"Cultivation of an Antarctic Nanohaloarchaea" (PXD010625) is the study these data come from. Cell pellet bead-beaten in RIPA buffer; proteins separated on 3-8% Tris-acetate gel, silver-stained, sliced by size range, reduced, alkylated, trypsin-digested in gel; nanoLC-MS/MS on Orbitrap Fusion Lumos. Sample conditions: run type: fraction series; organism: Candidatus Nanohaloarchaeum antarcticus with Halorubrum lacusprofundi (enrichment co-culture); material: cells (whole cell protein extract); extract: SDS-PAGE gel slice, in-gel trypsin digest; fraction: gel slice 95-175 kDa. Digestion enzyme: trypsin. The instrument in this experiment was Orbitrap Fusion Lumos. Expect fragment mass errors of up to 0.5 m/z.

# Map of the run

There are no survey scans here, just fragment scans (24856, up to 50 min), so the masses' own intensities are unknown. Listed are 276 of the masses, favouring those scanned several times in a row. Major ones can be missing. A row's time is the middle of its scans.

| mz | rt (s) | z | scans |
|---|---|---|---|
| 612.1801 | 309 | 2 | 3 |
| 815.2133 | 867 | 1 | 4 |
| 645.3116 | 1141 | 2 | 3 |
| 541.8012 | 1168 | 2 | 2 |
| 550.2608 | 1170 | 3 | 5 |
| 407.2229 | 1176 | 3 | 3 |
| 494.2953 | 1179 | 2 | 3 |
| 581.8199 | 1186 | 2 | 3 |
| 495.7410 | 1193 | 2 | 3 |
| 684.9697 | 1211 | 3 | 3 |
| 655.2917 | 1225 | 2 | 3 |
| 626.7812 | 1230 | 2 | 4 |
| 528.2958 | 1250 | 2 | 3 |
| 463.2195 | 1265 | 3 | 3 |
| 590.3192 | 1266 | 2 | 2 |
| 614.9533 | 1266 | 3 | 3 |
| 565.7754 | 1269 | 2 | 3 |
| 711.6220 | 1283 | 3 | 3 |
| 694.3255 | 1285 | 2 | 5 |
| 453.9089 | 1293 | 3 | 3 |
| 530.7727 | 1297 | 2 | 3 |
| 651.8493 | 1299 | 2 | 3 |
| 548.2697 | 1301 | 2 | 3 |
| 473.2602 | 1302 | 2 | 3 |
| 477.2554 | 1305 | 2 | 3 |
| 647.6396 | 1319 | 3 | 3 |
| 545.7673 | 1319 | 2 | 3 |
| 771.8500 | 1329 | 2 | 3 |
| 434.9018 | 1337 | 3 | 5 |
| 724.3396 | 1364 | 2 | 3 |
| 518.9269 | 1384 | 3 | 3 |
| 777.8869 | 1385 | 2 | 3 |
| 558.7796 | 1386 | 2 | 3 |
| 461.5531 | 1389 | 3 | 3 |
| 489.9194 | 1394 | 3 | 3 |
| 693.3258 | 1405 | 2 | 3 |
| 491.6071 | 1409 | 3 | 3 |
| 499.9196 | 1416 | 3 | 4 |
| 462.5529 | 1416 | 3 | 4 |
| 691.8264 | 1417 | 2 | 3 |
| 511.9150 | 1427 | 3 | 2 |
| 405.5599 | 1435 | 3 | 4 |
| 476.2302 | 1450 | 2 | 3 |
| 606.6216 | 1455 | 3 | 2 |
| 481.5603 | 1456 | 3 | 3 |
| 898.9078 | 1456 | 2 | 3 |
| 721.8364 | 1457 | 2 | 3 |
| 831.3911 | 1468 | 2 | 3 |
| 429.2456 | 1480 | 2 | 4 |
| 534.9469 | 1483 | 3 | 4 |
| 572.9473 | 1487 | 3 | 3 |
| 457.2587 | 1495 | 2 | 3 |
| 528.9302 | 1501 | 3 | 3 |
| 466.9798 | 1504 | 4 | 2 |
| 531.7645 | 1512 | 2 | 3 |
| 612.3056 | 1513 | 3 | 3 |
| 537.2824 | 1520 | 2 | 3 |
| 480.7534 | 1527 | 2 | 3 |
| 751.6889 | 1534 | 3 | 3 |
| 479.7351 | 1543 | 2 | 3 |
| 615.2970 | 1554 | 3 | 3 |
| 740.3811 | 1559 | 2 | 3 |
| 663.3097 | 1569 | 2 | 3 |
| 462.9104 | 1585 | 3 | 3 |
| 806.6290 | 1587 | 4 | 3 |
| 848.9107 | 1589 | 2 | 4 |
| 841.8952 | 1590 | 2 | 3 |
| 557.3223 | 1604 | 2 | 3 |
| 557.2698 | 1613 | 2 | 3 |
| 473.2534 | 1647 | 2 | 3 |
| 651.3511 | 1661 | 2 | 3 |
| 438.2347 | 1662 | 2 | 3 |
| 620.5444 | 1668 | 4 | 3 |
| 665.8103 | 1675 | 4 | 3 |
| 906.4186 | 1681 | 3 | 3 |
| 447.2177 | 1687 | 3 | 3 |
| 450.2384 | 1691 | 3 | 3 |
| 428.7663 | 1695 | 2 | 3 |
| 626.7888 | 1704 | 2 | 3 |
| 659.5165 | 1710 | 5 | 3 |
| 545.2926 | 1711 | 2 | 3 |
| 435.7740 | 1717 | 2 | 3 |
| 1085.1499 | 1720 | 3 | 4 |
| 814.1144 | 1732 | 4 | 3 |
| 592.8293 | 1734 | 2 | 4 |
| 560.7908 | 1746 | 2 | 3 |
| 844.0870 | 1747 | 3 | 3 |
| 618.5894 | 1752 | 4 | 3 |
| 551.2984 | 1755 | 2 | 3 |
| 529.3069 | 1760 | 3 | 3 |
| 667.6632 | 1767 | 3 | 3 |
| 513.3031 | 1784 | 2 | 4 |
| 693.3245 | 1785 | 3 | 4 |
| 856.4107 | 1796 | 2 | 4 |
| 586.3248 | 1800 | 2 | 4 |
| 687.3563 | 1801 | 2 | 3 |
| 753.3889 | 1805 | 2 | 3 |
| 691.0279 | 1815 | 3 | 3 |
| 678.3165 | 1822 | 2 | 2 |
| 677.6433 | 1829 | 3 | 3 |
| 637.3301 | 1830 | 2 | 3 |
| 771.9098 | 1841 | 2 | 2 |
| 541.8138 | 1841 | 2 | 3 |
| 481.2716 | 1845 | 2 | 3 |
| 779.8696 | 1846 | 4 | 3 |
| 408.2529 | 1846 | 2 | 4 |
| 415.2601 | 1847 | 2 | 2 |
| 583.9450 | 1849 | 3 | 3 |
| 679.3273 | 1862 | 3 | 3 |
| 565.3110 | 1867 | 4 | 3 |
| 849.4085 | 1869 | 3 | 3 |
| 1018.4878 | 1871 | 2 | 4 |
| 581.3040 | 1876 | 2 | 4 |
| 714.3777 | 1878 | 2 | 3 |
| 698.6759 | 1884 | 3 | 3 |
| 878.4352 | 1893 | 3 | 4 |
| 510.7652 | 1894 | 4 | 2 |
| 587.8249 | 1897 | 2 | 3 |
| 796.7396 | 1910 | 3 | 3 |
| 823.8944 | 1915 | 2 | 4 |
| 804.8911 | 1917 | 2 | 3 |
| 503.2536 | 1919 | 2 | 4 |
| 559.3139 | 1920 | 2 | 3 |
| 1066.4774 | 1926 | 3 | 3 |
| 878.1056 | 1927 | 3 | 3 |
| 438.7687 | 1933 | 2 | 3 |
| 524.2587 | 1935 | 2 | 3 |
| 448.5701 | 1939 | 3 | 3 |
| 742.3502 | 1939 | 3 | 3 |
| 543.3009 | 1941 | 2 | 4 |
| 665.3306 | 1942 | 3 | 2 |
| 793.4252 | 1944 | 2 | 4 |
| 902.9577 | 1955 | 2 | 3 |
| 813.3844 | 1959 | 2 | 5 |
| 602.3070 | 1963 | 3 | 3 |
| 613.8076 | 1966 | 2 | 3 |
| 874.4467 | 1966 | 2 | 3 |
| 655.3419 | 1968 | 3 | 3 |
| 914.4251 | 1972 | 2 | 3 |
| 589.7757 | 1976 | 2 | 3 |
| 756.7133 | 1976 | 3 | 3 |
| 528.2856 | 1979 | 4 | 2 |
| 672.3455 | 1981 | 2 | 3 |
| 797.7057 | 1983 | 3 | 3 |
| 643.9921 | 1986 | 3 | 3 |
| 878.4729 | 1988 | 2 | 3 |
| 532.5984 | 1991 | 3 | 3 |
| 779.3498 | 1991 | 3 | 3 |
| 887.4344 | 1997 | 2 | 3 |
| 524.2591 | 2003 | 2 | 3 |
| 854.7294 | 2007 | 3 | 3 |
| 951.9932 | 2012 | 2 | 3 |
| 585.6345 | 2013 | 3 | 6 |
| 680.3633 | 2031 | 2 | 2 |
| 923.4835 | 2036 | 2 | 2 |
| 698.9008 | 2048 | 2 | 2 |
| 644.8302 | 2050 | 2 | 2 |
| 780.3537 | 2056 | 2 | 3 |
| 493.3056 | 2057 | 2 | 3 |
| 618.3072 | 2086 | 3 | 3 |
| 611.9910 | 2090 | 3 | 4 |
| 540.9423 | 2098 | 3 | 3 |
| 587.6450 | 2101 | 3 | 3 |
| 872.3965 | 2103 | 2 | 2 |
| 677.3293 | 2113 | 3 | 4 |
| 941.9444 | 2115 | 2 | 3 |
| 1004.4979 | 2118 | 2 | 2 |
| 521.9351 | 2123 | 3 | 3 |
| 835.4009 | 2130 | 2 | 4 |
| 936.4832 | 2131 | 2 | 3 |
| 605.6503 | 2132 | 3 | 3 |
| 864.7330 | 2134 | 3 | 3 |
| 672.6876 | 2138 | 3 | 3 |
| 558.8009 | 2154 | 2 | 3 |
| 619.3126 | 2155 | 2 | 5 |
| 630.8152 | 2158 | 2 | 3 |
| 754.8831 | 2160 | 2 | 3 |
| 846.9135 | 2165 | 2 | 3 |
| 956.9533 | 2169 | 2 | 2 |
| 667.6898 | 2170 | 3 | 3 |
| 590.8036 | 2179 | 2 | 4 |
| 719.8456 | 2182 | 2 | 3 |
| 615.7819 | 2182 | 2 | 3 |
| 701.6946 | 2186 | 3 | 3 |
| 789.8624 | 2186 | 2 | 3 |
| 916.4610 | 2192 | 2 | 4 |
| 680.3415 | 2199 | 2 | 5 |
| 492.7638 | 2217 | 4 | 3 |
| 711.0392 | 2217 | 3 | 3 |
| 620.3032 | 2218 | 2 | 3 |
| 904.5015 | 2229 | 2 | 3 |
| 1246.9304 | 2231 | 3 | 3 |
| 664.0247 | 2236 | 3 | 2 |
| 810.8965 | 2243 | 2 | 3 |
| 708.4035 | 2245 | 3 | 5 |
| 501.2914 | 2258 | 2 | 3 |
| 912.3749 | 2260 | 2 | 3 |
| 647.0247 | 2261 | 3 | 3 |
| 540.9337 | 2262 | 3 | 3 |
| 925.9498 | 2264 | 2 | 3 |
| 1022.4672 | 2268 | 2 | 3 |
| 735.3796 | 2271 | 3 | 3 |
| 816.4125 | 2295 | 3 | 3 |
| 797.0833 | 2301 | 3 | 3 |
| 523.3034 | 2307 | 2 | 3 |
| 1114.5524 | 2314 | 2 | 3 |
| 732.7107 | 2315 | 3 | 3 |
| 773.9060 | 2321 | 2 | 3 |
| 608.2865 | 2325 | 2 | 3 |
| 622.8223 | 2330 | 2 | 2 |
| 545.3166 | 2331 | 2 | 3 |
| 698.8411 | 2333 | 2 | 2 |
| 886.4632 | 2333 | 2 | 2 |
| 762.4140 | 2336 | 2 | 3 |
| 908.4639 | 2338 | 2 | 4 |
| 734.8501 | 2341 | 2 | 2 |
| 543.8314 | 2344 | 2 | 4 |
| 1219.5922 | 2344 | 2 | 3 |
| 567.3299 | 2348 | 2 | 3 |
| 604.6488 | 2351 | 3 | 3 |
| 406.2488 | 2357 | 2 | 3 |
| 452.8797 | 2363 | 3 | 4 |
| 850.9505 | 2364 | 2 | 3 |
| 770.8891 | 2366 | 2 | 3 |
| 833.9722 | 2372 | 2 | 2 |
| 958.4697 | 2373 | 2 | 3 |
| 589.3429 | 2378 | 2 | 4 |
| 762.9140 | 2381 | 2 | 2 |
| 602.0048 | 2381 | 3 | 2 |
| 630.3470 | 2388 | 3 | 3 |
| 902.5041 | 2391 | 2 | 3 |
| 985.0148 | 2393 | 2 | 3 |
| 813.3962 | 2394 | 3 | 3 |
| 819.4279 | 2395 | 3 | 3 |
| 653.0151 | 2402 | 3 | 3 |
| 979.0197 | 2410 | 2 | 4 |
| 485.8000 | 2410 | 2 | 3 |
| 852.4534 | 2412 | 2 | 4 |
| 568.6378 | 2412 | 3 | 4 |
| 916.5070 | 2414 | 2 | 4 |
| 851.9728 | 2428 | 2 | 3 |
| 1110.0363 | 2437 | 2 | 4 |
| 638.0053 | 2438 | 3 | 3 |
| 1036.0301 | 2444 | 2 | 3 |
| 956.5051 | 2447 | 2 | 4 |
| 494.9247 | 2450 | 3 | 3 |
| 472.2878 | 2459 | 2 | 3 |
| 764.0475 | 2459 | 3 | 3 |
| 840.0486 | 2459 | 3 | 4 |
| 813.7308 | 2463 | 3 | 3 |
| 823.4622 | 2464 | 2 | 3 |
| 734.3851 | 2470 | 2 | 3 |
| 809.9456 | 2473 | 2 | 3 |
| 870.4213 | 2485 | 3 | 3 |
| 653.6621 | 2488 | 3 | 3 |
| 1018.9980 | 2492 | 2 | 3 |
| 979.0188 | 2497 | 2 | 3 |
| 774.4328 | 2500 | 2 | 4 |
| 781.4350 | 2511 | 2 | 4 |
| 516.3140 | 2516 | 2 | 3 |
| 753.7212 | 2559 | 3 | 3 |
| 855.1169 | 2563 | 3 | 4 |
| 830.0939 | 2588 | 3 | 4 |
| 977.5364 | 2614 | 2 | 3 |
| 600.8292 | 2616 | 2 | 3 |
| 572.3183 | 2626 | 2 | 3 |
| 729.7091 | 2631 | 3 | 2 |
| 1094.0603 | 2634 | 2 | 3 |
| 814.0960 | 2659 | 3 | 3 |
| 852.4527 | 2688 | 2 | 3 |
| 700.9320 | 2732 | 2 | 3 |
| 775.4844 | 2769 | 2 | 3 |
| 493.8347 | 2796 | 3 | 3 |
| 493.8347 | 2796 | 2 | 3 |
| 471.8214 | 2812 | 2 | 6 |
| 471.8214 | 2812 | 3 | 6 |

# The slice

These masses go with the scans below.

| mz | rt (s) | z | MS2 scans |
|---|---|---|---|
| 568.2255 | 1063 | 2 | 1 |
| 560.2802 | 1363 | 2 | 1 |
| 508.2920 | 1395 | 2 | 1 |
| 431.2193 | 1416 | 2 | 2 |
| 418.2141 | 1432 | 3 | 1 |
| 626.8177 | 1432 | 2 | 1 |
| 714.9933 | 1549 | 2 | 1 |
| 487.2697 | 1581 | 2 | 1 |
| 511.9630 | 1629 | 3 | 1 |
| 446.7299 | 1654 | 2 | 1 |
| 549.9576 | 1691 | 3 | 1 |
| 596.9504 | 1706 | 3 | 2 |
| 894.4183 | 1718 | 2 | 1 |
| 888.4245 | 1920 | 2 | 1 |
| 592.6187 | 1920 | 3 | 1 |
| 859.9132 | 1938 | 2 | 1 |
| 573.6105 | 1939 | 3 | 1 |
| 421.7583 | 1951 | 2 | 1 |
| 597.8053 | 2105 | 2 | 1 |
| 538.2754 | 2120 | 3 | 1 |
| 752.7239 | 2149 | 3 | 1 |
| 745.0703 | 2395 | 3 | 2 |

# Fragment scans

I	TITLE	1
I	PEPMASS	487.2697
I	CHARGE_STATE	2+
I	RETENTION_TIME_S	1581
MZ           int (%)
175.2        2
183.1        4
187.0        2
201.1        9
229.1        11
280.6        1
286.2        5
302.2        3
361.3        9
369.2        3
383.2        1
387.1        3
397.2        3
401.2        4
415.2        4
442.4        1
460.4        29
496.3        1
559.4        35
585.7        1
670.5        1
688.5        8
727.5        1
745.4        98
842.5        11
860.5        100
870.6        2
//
Likeliest peptide: IDGEVVSVR (very strong, 99%)
Peaks accounted for: y1+ = 175.2, a2+ = 201.1, b2+ = 229.1, b3+ = 286.2, y3+ = 361.3, b4-H2O+ = 397.2, b4+ = 415.2, y4+ = 460.4, b5-H2O+ = 496.3, y5+ = 559.4, y6+ = 688.5, y7+ = 745.4, y8-H2O+ = 842.5, y8+ = 860.5

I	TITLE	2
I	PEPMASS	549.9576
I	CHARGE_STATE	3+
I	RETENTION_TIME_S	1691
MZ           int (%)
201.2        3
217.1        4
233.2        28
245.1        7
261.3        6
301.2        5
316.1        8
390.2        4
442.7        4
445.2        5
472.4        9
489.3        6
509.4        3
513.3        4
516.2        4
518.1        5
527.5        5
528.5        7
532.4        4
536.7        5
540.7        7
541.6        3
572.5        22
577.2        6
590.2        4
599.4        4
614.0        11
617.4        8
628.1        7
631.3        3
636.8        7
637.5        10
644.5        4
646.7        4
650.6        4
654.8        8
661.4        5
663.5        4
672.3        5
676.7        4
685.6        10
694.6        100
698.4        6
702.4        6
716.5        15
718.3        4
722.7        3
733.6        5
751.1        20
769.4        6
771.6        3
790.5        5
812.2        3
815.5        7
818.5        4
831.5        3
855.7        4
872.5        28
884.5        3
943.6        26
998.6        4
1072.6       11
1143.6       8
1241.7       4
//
Likeliest peptide: FIDEAEAGVVKVNEK (very strong, 99%)
Peaks accounted for: a2+ = 233.2, y4++ = 245.1, b2+ = 261.3, y3+ = 390.2, y9++ = 472.4, y4+ = 489.3, b10++ = 516.2, y11++ = 572.5, y5-H2O+ = 599.4, y5+ = 617.4, y13-H2O++ = 685.6, y13++ = 694.6, y6-H2O+ = 698.4, y6+ = 716.5, y14++ = 751.1, y7+ = 815.5, y8+ = 872.5, y9+ = 943.6, y10+ = 1072.6, y11+ = 1143.6, b12-NH3+ = 1241.7

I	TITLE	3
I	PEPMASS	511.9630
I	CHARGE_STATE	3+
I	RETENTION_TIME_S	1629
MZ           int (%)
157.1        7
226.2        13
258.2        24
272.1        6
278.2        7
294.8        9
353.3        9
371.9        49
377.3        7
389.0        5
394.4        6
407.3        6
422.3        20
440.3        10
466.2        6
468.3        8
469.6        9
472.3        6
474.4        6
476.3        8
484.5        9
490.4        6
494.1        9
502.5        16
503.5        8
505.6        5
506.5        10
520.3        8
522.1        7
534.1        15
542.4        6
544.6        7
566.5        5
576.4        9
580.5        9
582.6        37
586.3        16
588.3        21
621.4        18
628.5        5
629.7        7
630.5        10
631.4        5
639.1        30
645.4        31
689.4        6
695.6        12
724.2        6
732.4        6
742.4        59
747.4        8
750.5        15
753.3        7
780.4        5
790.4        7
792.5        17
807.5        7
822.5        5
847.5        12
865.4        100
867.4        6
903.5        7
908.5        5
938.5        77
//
Likeliest peptide: SGIIPKPVPGPNTTR (very strong, 99%)
Peaks accounted for: y1-H2O+ = 157.1, b3+ = 258.2, y5++ = 294.8, b4-H2O+ = 353.3, y7++ = 371.9, y3+ = 377.3, a5+ = 440.3, b5+ = 468.3, y10++ = 534.1, y11++ = 582.6, y5+ = 588.3, y12++ = 639.1, y6+ = 645.4, y13++ = 695.6, y7+ = 742.4, b8+ = 792.5, y9+ = 938.5

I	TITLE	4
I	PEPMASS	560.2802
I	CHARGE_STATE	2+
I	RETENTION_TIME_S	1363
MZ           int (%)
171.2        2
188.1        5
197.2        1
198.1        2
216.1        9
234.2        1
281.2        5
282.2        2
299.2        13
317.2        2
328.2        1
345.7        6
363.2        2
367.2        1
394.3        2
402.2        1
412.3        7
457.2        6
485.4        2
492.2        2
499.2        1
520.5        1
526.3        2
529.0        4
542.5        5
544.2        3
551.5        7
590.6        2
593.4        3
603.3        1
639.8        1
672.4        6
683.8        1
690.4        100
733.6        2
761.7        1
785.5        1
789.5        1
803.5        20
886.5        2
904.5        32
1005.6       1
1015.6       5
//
Likeliest peptide: NTTIPTEESK (very strong, 99%)
Peaks accounted for: a2+ = 188.1, b2+ = 216.1, y2+ = 234.2, b3-H2O+ = 299.2, b3+ = 317.2, y6++ = 345.7, y3+ = 363.2, b4-H2O+ = 412.3, y4+ = 492.2, p-H2O++ = 551.5, y5+ = 593.4, y6-H2O+ = 672.4, y6+ = 690.4, y7+ = 803.5, y8+ = 904.5

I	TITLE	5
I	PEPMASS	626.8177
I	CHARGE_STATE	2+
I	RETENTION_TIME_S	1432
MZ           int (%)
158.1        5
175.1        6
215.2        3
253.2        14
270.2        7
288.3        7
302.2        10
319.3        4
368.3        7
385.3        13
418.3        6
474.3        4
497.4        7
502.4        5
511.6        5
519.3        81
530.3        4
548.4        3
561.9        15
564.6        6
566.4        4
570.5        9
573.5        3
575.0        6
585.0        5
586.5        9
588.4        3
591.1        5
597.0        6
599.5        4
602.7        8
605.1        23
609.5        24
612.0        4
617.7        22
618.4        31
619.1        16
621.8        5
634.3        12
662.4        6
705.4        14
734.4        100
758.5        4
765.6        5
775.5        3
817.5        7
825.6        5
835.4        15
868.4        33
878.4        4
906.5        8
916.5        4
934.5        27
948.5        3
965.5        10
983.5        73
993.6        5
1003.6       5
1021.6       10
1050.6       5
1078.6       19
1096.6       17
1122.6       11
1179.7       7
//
Likeliest peptide: LRDYADTVSGR (very strong, 99%)
Peaks accounted for: y1-NH3+ = 158.1, y1+ = 175.1, y2-NH3+ = 215.2, b2-NH3+ = 253.2, b2+ = 270.2, y3-NH3+ = 302.2, y3+ = 319.3, b3-NH3+ = 368.3, b3+ = 385.3, y4+ = 418.3, y5+ = 519.3, b4-H2O+ = 530.3, b4+ = 548.4, y10++ = 570.5, p-H2O++ = 617.7, y6+ = 634.3, y7+ = 705.4, b6+ = 734.4, b7-H2O+ = 817.5, b7+ = 835.4, y8+ = 868.4, a8+ = 906.5, b8-H2O+ = 916.5, b8+ = 934.5, y9-H2O+ = 965.5, y9+ = 983.5, a9+ = 993.6, b9-H2O+ = 1003.6, b9+ = 1021.6, a10+ = 1050.6, b10+ = 1078.6, y10-NH3+ = 1122.6

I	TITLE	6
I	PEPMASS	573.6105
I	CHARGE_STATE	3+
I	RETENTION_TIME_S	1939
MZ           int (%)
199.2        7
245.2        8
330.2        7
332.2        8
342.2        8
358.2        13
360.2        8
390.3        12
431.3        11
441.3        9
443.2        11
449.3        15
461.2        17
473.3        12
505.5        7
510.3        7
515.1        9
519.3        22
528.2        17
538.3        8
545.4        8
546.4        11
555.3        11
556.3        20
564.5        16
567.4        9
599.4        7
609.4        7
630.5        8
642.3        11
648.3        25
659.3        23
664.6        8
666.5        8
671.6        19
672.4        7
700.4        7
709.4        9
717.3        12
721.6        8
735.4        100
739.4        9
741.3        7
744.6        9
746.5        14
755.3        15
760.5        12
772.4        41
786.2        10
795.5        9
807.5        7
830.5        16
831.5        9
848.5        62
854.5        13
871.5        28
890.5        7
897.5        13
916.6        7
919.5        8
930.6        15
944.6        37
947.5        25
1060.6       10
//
Likeliest peptide: MGNQPMIVLSEESQR (very strong, 99%)
Peaks accounted for: y3+ = 390.3, b4+ = 431.3, b5-H2O+ = 510.3, y4+ = 519.3, b5+ = 528.2, y5-H2O+ = 630.5, b6-NH3+ = 642.3, y5+ = 648.3, b6+ = 659.3, y6-H2O+ = 717.3, y6+ = 735.4, b7+ = 772.4, y7-H2O+ = 830.5, y7-H2O+ iso1 = 831.5, y7+ = 848.5, b8+ = 871.5, y8-NH3+ = 930.6, y8+ = 947.5, y9+ = 1060.6

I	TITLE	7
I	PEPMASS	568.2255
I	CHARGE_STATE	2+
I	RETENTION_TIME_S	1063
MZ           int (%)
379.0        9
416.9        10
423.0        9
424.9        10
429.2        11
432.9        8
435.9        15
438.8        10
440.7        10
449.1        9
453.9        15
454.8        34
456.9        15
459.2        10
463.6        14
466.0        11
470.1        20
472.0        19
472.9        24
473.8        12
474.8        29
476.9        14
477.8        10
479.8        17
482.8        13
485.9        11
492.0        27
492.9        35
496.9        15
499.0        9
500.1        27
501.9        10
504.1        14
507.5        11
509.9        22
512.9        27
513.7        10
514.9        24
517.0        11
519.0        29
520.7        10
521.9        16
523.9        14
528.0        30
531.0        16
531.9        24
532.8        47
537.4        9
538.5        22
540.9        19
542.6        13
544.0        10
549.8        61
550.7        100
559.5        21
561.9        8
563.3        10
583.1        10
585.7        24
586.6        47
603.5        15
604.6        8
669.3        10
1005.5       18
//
Likeliest peptide: unknown

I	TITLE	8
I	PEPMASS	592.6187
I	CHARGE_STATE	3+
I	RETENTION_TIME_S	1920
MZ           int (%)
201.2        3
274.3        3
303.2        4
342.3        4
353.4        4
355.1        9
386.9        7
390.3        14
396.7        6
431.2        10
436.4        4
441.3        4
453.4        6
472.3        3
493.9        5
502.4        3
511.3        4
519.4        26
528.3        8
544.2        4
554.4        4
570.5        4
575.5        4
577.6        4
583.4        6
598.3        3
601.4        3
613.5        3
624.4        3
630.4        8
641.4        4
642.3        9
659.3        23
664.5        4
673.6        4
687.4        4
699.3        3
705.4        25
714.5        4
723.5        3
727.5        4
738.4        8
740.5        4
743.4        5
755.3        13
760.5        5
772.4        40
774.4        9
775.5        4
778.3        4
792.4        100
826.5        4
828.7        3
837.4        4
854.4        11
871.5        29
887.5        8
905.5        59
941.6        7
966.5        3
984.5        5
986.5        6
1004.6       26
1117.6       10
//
Against scan 6, the neutral mass is about 57.02 Da heavier. The peaks in common include that scan's b4+, b5+, b6+, b7+, b8+, y3+ and y4+. Shifted by that mass: that scan's y5+ to 705.4, y6+ to 792.4, y7+ to 905.5, y8+ to 1004.6, y9+ to 1117.6.
Likeliest peptide: MGNQPMIVLSE(cam)ESQR (moderate, 70%) or another sequence or form (very weak, 30%)
Peaks accounted for: y3+ = 390.3, b4+ = 431.2, b8++ = 436.4, y7++ = 453.4, y4+ = 519.4, b5+ = 528.3, b6-H2O+ = 641.4, b6-NH3+ = 642.3, b6+ = 659.3, y11++ = 673.6, y5-H2O+ = 687.4, y5+ = 705.4, b7-NH3+ = 755.3, b7+ = 772.4, y6-H2O+ = 774.4, y6+ = 792.4, b8-NH3+ = 854.4, b8+ = 871.5, y7-H2O+ = 887.5, y7+ = 905.5, b9-H2O+ = 966.5, b9+ = 984.5, y8-H2O+ = 986.5, y8+ = 1004.6, y9+ = 1117.6

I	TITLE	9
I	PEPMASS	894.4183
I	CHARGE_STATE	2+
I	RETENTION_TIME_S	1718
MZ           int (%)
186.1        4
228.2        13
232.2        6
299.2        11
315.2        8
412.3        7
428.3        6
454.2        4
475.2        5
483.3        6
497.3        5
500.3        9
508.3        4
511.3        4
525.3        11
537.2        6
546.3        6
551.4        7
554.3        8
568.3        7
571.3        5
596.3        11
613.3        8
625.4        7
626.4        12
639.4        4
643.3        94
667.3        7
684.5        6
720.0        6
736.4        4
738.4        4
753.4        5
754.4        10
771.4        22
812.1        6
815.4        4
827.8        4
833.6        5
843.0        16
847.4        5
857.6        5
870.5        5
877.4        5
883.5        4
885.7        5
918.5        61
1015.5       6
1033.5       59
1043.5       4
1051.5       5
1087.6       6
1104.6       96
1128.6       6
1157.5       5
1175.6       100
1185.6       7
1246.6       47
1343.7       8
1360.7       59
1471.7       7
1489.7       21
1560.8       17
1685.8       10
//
Likeliest peptide: INAENAAADFQPANEGR (very strong, 99%)
Peaks accounted for: b2+ = 228.2, y2+ = 232.2, b3+ = 299.2, b4+ = 428.3, y4+ = 475.2, y9-H2O++ = 508.3, b5-NH3+ = 525.3, y5+ = 546.3, b6-NH3+ = 596.3, b6+ = 613.3, y6-H2O+ = 625.4, y6-NH3+ = 626.4, y6+ = 643.3, b7-NH3+ = 667.3, b7+ = 684.5, y14-H2O++ = 736.4, b8-NH3+ = 738.4, y7-H2O+ = 753.4, y7-NH3+ = 754.4, y7+ = 771.4, b9+ = 870.5, p-H2O++ = 885.7, y8+ = 918.5, y9-H2O+ = 1015.5, y9+ = 1033.5, y10-NH3+ = 1087.6, y10+ = 1104.6, b11-NH3+ = 1128.6, y11-H2O+ = 1157.5, y11+ = 1175.6, y12+ = 1246.6, y13-NH3+ = 1343.7, y13+ = 1360.7, y14-H2O+ = 1471.7, y14+ = 1489.7, y15+ = 1560.8

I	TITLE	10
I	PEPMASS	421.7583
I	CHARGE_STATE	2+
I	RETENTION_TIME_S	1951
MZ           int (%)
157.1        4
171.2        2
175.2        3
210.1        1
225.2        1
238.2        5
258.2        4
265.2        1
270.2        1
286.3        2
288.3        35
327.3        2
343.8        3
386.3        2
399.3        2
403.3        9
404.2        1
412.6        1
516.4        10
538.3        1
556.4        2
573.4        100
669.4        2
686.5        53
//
Likeliest peptide: GVIGIDLR (very strong, 99%)
Peaks accounted for: y1+ = 175.2, y2+ = 288.3, b4+ = 327.3, y6++ = 343.8, y3+ = 403.3, y3+ iso1 = 404.2, y4+ = 516.4, y5-NH3+ = 556.4, y5+ = 573.4, y6+ = 686.5

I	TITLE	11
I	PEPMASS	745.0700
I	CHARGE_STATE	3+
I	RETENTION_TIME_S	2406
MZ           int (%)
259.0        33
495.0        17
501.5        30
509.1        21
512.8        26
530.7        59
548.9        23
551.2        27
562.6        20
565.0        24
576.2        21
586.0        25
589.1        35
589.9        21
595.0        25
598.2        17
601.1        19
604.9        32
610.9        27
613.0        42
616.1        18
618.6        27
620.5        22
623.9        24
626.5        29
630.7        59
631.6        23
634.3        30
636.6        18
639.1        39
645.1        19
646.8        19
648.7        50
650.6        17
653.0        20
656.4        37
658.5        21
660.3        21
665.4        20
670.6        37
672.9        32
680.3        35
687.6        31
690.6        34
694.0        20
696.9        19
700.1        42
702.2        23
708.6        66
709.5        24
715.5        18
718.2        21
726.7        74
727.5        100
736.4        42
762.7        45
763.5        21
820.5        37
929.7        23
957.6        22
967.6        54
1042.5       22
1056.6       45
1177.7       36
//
Likeliest peptide: GALDSGGKVTAVPLFGFDGLVGR (strong, 90%)
Peaks accounted for: y5+ = 501.5, y19+++ = 626.5, b14++ = 634.3, y12++ = 639.1, a8+ = 658.5, b16++ = 736.4, y8+ = 820.5, b11+ = 957.6, y9+ = 967.6, b12+ = 1056.6, y11+ = 1177.7

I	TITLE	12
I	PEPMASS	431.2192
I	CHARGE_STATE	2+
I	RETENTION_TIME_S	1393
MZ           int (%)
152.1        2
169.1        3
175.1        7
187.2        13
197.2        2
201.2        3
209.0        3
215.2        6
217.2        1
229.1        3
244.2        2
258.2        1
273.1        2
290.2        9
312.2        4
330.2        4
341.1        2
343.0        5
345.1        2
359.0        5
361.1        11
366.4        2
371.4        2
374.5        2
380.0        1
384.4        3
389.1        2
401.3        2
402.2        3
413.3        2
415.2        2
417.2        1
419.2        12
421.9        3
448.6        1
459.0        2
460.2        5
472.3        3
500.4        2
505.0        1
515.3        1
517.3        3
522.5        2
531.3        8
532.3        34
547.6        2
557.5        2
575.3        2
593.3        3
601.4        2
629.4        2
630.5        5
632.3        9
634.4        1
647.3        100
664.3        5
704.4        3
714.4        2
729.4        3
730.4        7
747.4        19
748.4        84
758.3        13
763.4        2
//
Likeliest peptide: LTDIEDR (strong, 95%)
Peaks accounted for: y1+ = 175.1, a2+ = 187.2, b2+ = 215.2, y2-NH3+ = 273.1, y2+ = 290.2, b3-H2O+ = 312.2, b3+ = 330.2, y3-NH3+ = 402.2, a4+ = 415.2, y3+ = 419.2, y4+ = 532.3, y5+ = 647.3, y6-H2O+ = 730.4, y6+ = 748.4

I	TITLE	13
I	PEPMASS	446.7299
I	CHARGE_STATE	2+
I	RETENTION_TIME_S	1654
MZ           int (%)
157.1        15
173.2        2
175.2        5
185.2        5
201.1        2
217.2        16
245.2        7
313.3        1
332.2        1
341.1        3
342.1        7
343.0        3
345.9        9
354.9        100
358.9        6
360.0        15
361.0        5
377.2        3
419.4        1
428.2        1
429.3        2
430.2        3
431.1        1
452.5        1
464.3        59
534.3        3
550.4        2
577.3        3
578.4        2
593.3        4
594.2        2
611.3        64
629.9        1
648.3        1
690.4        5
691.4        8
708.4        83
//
Likeliest peptide: AIPFSSDR (very strong, 99%)
Peaks accounted for: a2+ or y1-H2O+ = 157.1, y1+ = 175.2, b2+ = 185.2, y6-H2O++ = 345.9, y6++ = 354.9, y3+ = 377.2, b4+ = 429.3, y4+ = 464.3, y5-H2O+ = 593.3, y5+ = 611.3, y6-NH3+ = 691.4, y6+ = 708.4

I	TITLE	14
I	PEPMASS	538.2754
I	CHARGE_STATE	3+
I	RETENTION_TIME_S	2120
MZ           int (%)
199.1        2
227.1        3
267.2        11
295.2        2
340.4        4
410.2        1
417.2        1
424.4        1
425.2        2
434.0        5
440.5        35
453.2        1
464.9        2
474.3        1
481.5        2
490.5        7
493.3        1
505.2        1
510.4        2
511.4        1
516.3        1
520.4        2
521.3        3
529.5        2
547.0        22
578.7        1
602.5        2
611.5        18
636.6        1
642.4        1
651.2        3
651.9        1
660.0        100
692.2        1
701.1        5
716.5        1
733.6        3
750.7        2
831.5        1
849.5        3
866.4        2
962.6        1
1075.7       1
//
Likeliest peptide: FFPELIGEYERGR (very strong, 99%)
Peaks accounted for: a2+ = 267.2, b2+ = 295.2, y7++ = 434.0, y11+++ = 440.5, y8-H2O++ = 481.5, y8++ = 490.5, b4+ = 521.3, y9++ = 547.0, y10-H2O++ = 602.5, y10++ = 611.5, y11++ = 660.0, y12++ = 733.6, y7-NH3+ = 849.5, y7+ = 866.4

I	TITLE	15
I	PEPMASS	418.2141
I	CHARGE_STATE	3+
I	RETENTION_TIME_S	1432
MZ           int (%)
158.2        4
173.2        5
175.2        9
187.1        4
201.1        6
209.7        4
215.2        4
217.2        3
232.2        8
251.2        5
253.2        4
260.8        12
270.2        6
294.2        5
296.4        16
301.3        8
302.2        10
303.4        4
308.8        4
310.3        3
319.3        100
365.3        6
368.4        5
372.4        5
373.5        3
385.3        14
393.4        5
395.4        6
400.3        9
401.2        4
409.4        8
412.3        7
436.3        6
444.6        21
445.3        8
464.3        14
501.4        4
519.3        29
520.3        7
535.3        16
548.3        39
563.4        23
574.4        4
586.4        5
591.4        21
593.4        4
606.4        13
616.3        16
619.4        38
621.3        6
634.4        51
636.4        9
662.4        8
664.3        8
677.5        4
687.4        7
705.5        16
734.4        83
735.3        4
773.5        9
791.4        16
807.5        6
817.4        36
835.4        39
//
Same neutral mass as scan 5, in a different charge state and at about the same time. The peaks in common include scan 5's b4+, b6+, b7+, y1+, y3+, y5+, y6+ and y7+.
Likeliest peptide: LRDYADTVSGR (very strong, 99%)
Peaks accounted for: y1-NH3+ = 158.2, y1+ = 175.2, y4++ = 209.7, y2-NH3+ = 215.2, y2+ = 232.2, b2-NH3+ = 253.2, b2+ = 270.2, y3-NH3+ = 302.2, b5++ = 310.3, y3+ = 319.3, b3+ = 385.3, y4-H2O+ = 400.3, y5+ = 519.3, b4+ = 548.3, y6-H2O+ = 616.3, b5+ = 619.4, y6+ = 634.4, y7-H2O+ = 687.4, y7+ = 705.5, b6+ = 734.4, b6+ iso1 = 735.3, b7-H2O+ = 817.4, b7+ = 835.4

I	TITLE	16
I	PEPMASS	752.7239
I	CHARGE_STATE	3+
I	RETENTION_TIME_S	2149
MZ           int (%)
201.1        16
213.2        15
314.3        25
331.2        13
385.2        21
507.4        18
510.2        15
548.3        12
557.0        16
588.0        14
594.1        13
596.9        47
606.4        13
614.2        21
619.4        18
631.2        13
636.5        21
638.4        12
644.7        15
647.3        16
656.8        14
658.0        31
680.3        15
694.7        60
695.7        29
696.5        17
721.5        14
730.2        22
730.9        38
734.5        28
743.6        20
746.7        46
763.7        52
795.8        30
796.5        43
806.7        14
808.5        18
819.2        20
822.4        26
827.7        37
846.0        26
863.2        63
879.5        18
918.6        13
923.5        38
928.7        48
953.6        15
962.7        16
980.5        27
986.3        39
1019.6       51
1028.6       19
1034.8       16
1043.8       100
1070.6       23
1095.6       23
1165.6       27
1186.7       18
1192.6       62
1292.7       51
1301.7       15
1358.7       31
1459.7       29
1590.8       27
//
Likeliest peptide: unassigned

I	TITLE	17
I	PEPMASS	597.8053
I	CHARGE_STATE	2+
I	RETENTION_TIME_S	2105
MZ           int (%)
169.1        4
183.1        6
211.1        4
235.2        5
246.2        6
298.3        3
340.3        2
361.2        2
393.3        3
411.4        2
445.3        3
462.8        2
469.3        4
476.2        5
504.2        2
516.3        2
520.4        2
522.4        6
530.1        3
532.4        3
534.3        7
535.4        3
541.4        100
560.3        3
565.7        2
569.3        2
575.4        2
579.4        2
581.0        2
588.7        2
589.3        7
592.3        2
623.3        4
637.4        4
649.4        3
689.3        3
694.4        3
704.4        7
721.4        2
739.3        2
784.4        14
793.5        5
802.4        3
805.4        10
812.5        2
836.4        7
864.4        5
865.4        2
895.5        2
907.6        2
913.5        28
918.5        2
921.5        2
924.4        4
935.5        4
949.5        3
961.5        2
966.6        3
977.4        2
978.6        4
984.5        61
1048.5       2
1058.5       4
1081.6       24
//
Likeliest peptide: LPAEFDEFVK (very strong, 99%)
Peaks accounted for: a2+ = 183.1, b2+ = 211.1, y2+ = 246.2, y4+ = 522.4, y9++ = 541.4, y5+ = 637.4, y6+ = 784.4, b7+ = 802.4, y7-H2O+ = 895.5, y7+ = 913.5, a8+ = 921.5, b8+ = 949.5, y8-H2O+ = 966.6, y8+ = 984.5, b9+ = 1048.5, y9+ = 1081.6

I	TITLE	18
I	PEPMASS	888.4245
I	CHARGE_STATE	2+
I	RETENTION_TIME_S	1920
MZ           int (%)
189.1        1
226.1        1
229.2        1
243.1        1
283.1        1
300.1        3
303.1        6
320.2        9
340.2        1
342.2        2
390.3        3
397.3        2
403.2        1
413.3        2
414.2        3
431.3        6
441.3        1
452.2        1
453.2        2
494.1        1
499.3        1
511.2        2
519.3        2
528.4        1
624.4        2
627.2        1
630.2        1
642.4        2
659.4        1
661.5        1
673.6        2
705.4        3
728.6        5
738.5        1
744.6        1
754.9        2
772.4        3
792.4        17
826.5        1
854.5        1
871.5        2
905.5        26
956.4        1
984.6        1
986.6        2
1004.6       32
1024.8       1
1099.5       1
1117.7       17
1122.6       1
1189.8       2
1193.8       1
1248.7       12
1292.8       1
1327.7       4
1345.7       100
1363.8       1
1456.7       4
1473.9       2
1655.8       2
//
Against scan 6, the neutral mass is about 57.02 Da heavier. Shared peaks include that scan's b4+, b7+, b8+, y3+ and y4+. Shifted by that mass: scan 6's y5+ to 705.4, y6+ to 792.4, y7+ to 905.5, y8+ to 1004.6, y9+ to 1117.7.
Likeliest peptide: MGNQPMIVLSE(cam)ESQR (moderate, 80%) or MGNQPMIVLSEE(cam)SQR (very weak, 10%)
The peaks do not settle the modification site.
Peaks accounted for under the best match: b3+ = 303.1, y3+ = 390.3, b4-NH3+ = 414.2, b4+ = 431.3, y4+ = 519.3, y5+ = 705.4, y12-H2O++ = 728.6, b7+ = 772.4, y6+ = 792.4, b8+ = 871.5, y7+ = 905.5, b9+ = 984.6, y8+ = 1004.6, y9+ = 1117.7, y10+ = 1248.7, y11-H2O+ = 1327.7, y11+ = 1345.7

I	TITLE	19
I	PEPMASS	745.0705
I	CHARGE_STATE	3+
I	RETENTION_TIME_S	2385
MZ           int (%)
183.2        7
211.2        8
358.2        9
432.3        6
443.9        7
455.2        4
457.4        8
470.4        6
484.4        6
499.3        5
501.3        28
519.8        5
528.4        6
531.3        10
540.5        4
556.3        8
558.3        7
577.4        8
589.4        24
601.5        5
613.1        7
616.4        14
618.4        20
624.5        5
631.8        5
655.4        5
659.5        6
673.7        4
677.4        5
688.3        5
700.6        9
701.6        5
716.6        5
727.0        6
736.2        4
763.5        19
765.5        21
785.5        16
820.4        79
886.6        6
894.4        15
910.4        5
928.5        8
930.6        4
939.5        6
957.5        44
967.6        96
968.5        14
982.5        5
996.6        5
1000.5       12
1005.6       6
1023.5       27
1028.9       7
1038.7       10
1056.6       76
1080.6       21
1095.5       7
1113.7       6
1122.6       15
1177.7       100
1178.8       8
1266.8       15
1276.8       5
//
Same precursor as scan 11 and at about the same time. Shared peaks include that scan's b11+, b12+, b16++, y8+, y9+ and y11+.
Likeliest peptide: GALDSGGKVTAVPLFGFDGLVGR (very strong, 99%)
Peaks accounted for: b10++ = 443.9, b11-H2O++ = 470.4, b6+ or y5+ = 501.3, b12-H2O++ = 519.8, b7+ = 558.3, b13++ = 577.4, y11++ = 589.4, y6+ = 616.4, b16-H2O++ = 727.0, b16++ = 736.2, y7+ = 763.5, y15-H2O++ = 765.5, b9+ = 785.5, y8+ = 820.4, b11+ = 957.5, y9+ = 967.6, y9+ iso1 = 968.5, y20++ = 996.6, b12-H2O+ = 1038.7, b12+ = 1056.6, y10+ = 1080.6, y11+ = 1177.7, y11+ iso1 = 1178.8, b14+ = 1266.8, y12+ = 1276.8

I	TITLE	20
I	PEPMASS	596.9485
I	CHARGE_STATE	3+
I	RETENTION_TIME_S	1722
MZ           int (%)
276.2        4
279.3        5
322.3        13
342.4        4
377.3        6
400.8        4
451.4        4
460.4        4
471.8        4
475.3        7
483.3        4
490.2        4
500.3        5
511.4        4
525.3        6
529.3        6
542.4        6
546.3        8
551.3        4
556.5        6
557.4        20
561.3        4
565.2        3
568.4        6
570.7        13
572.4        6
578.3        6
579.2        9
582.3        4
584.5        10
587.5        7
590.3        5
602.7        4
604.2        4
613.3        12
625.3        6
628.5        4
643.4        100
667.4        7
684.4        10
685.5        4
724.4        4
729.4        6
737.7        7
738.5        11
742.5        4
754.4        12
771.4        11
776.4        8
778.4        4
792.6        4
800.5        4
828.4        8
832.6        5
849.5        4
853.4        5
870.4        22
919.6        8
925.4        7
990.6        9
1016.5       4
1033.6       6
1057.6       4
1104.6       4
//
Likeliest peptide: INAENAAADFQPANEGR with an M+1 precursor (very strong, 99%)
Peaks accounted for: y6++ = 322.3, y4+ = 475.3, b5-NH3+ = 525.3, y5-NH3+ = 529.3, b5+ = 542.4, y5+ = 546.3, y11-H2O++ = 579.2, b6+ = 613.3, y6-H2O+ = 625.3, y6+ = 643.4, b7-NH3+ = 667.4, b7+ = 684.4, b7+ iso1 = 685.5, y7-NH3+ = 754.4, y7+ = 771.4, b9-NH3+ = 853.4, b9+ = 870.4, y9+ = 1033.6, y10+ = 1104.6

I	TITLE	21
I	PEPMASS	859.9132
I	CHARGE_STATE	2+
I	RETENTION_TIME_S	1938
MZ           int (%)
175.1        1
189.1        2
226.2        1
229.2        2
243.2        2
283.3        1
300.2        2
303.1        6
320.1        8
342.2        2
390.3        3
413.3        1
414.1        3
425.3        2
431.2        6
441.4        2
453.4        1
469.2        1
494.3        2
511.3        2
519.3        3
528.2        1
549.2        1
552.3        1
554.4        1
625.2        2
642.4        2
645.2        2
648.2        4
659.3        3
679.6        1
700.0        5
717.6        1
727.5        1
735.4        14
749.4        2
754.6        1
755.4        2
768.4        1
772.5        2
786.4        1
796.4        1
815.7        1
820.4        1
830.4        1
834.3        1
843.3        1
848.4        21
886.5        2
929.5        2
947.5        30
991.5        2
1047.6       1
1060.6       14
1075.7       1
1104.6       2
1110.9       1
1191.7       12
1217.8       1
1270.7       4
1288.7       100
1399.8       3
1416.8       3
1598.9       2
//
Same neutral mass as scan 6, in a different charge state and at about the same time. Shared peaks include scan 6's b6+, y3+, y4+, y5+, y6+, y7+, y8+ and y9+.
Likeliest peptide: MGNQPMIVLSEESQR (very strong, 99%)
Peaks accounted for: y1+ = 175.1, y3+ = 390.3, b4-NH3+ = 414.1, b4+ = 431.2, b5-NH3+ = 511.3, y4+ = 519.3, y5+ = 648.2, b6+ = 659.3, y12-H2O++ = 700.0, y6+ = 735.4, y7+ = 848.4, y8+ = 947.5, y9+ = 1060.6, y10+ = 1191.7, y11-H2O+ = 1270.7, y11+ = 1288.7

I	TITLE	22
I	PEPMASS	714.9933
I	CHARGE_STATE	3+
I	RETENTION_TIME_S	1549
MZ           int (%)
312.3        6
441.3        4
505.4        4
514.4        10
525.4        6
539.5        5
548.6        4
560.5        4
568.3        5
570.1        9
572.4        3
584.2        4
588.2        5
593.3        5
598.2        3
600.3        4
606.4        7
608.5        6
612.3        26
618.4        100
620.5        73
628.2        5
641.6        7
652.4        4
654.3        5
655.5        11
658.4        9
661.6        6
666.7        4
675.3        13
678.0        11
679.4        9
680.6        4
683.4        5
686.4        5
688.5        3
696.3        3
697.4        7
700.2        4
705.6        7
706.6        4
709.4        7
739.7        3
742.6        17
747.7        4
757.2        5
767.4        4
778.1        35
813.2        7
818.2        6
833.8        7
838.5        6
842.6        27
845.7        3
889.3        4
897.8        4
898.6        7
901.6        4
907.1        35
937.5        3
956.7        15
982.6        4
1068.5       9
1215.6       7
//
Likeliest peptide: ETVEEAEDPDENPDRLAGR with an M+1 precursor (very strong, 99%)
Peaks accounted for: y9++ = 514.4, b5-H2O+ = 570.1, y5+ = 572.4, b5+ = 588.2, y11++ = 620.5, y12++ = 678.0, y13++ = 742.6, y7-NH3+ = 767.4, y14++ = 778.1, y15++ = 842.6, y16++ = 907.1, y17++ = 956.7

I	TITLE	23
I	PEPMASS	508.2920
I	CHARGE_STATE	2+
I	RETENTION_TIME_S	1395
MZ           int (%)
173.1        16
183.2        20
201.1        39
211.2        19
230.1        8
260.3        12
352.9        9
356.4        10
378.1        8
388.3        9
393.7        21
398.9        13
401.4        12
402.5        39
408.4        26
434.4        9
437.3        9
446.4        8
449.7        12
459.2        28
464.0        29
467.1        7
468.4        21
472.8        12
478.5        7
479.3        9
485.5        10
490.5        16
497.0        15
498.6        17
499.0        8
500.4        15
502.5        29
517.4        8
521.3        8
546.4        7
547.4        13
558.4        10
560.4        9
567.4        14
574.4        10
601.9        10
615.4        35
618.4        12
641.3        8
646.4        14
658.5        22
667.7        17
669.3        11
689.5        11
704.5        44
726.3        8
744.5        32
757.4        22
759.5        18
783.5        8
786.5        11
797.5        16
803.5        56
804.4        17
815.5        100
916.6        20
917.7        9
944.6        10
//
Likeliest peptide: AEAELNKLK (very strong, 98%)
Peaks accounted for: a2+ = 173.1, b2-H2O+ = 183.2, b2+ = 201.1, y2+ = 260.3, y3+ = 388.3, y7++ = 408.4, y8++ = 472.8, y5+ = 615.4, y6+ = 744.5, y7-H2O+ = 797.5, y7+ = 815.5, y8+ = 944.6

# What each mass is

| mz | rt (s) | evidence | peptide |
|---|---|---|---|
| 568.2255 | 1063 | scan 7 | not assigned |
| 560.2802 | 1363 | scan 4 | NTTIPTEESK |
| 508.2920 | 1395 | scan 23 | AEAELNKLK |
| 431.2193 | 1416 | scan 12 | LTDIEDR |
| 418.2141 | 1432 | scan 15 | LRDYADTVSGR |
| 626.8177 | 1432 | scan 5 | LRDYADTVSGR |
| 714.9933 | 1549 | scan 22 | ETVEEAEDPDENPDRLAGR with an M+1 precursor |
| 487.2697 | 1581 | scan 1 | IDGEVVSVR |
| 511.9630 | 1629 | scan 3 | SGIIPKPVPGPNTTR |
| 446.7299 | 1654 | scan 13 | AIPFSSDR |
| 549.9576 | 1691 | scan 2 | FIDEAEAGVVKVNEK |
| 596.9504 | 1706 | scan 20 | INAENAAADFQPANEGR with an M+1 precursor |
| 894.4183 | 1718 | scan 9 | INAENAAADFQPANEGR |
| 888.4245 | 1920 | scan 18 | MGNQPMIVLSE(cam)ESQR (site uncertain) |
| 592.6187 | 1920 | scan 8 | MGNQPMIVLSE(cam)ESQR (uncertain) |
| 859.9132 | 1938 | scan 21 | MGNQPMIVLSEESQR |
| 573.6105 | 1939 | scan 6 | MGNQPMIVLSEESQR |
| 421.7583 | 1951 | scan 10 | GVIGIDLR |
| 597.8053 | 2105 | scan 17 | LPAEFDEFVK |
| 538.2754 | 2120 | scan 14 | FFPELIGEYERGR |
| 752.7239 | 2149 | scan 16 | not assigned |
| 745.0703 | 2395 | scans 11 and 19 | GALDSGGKVTAVPLFGFDGLVGR |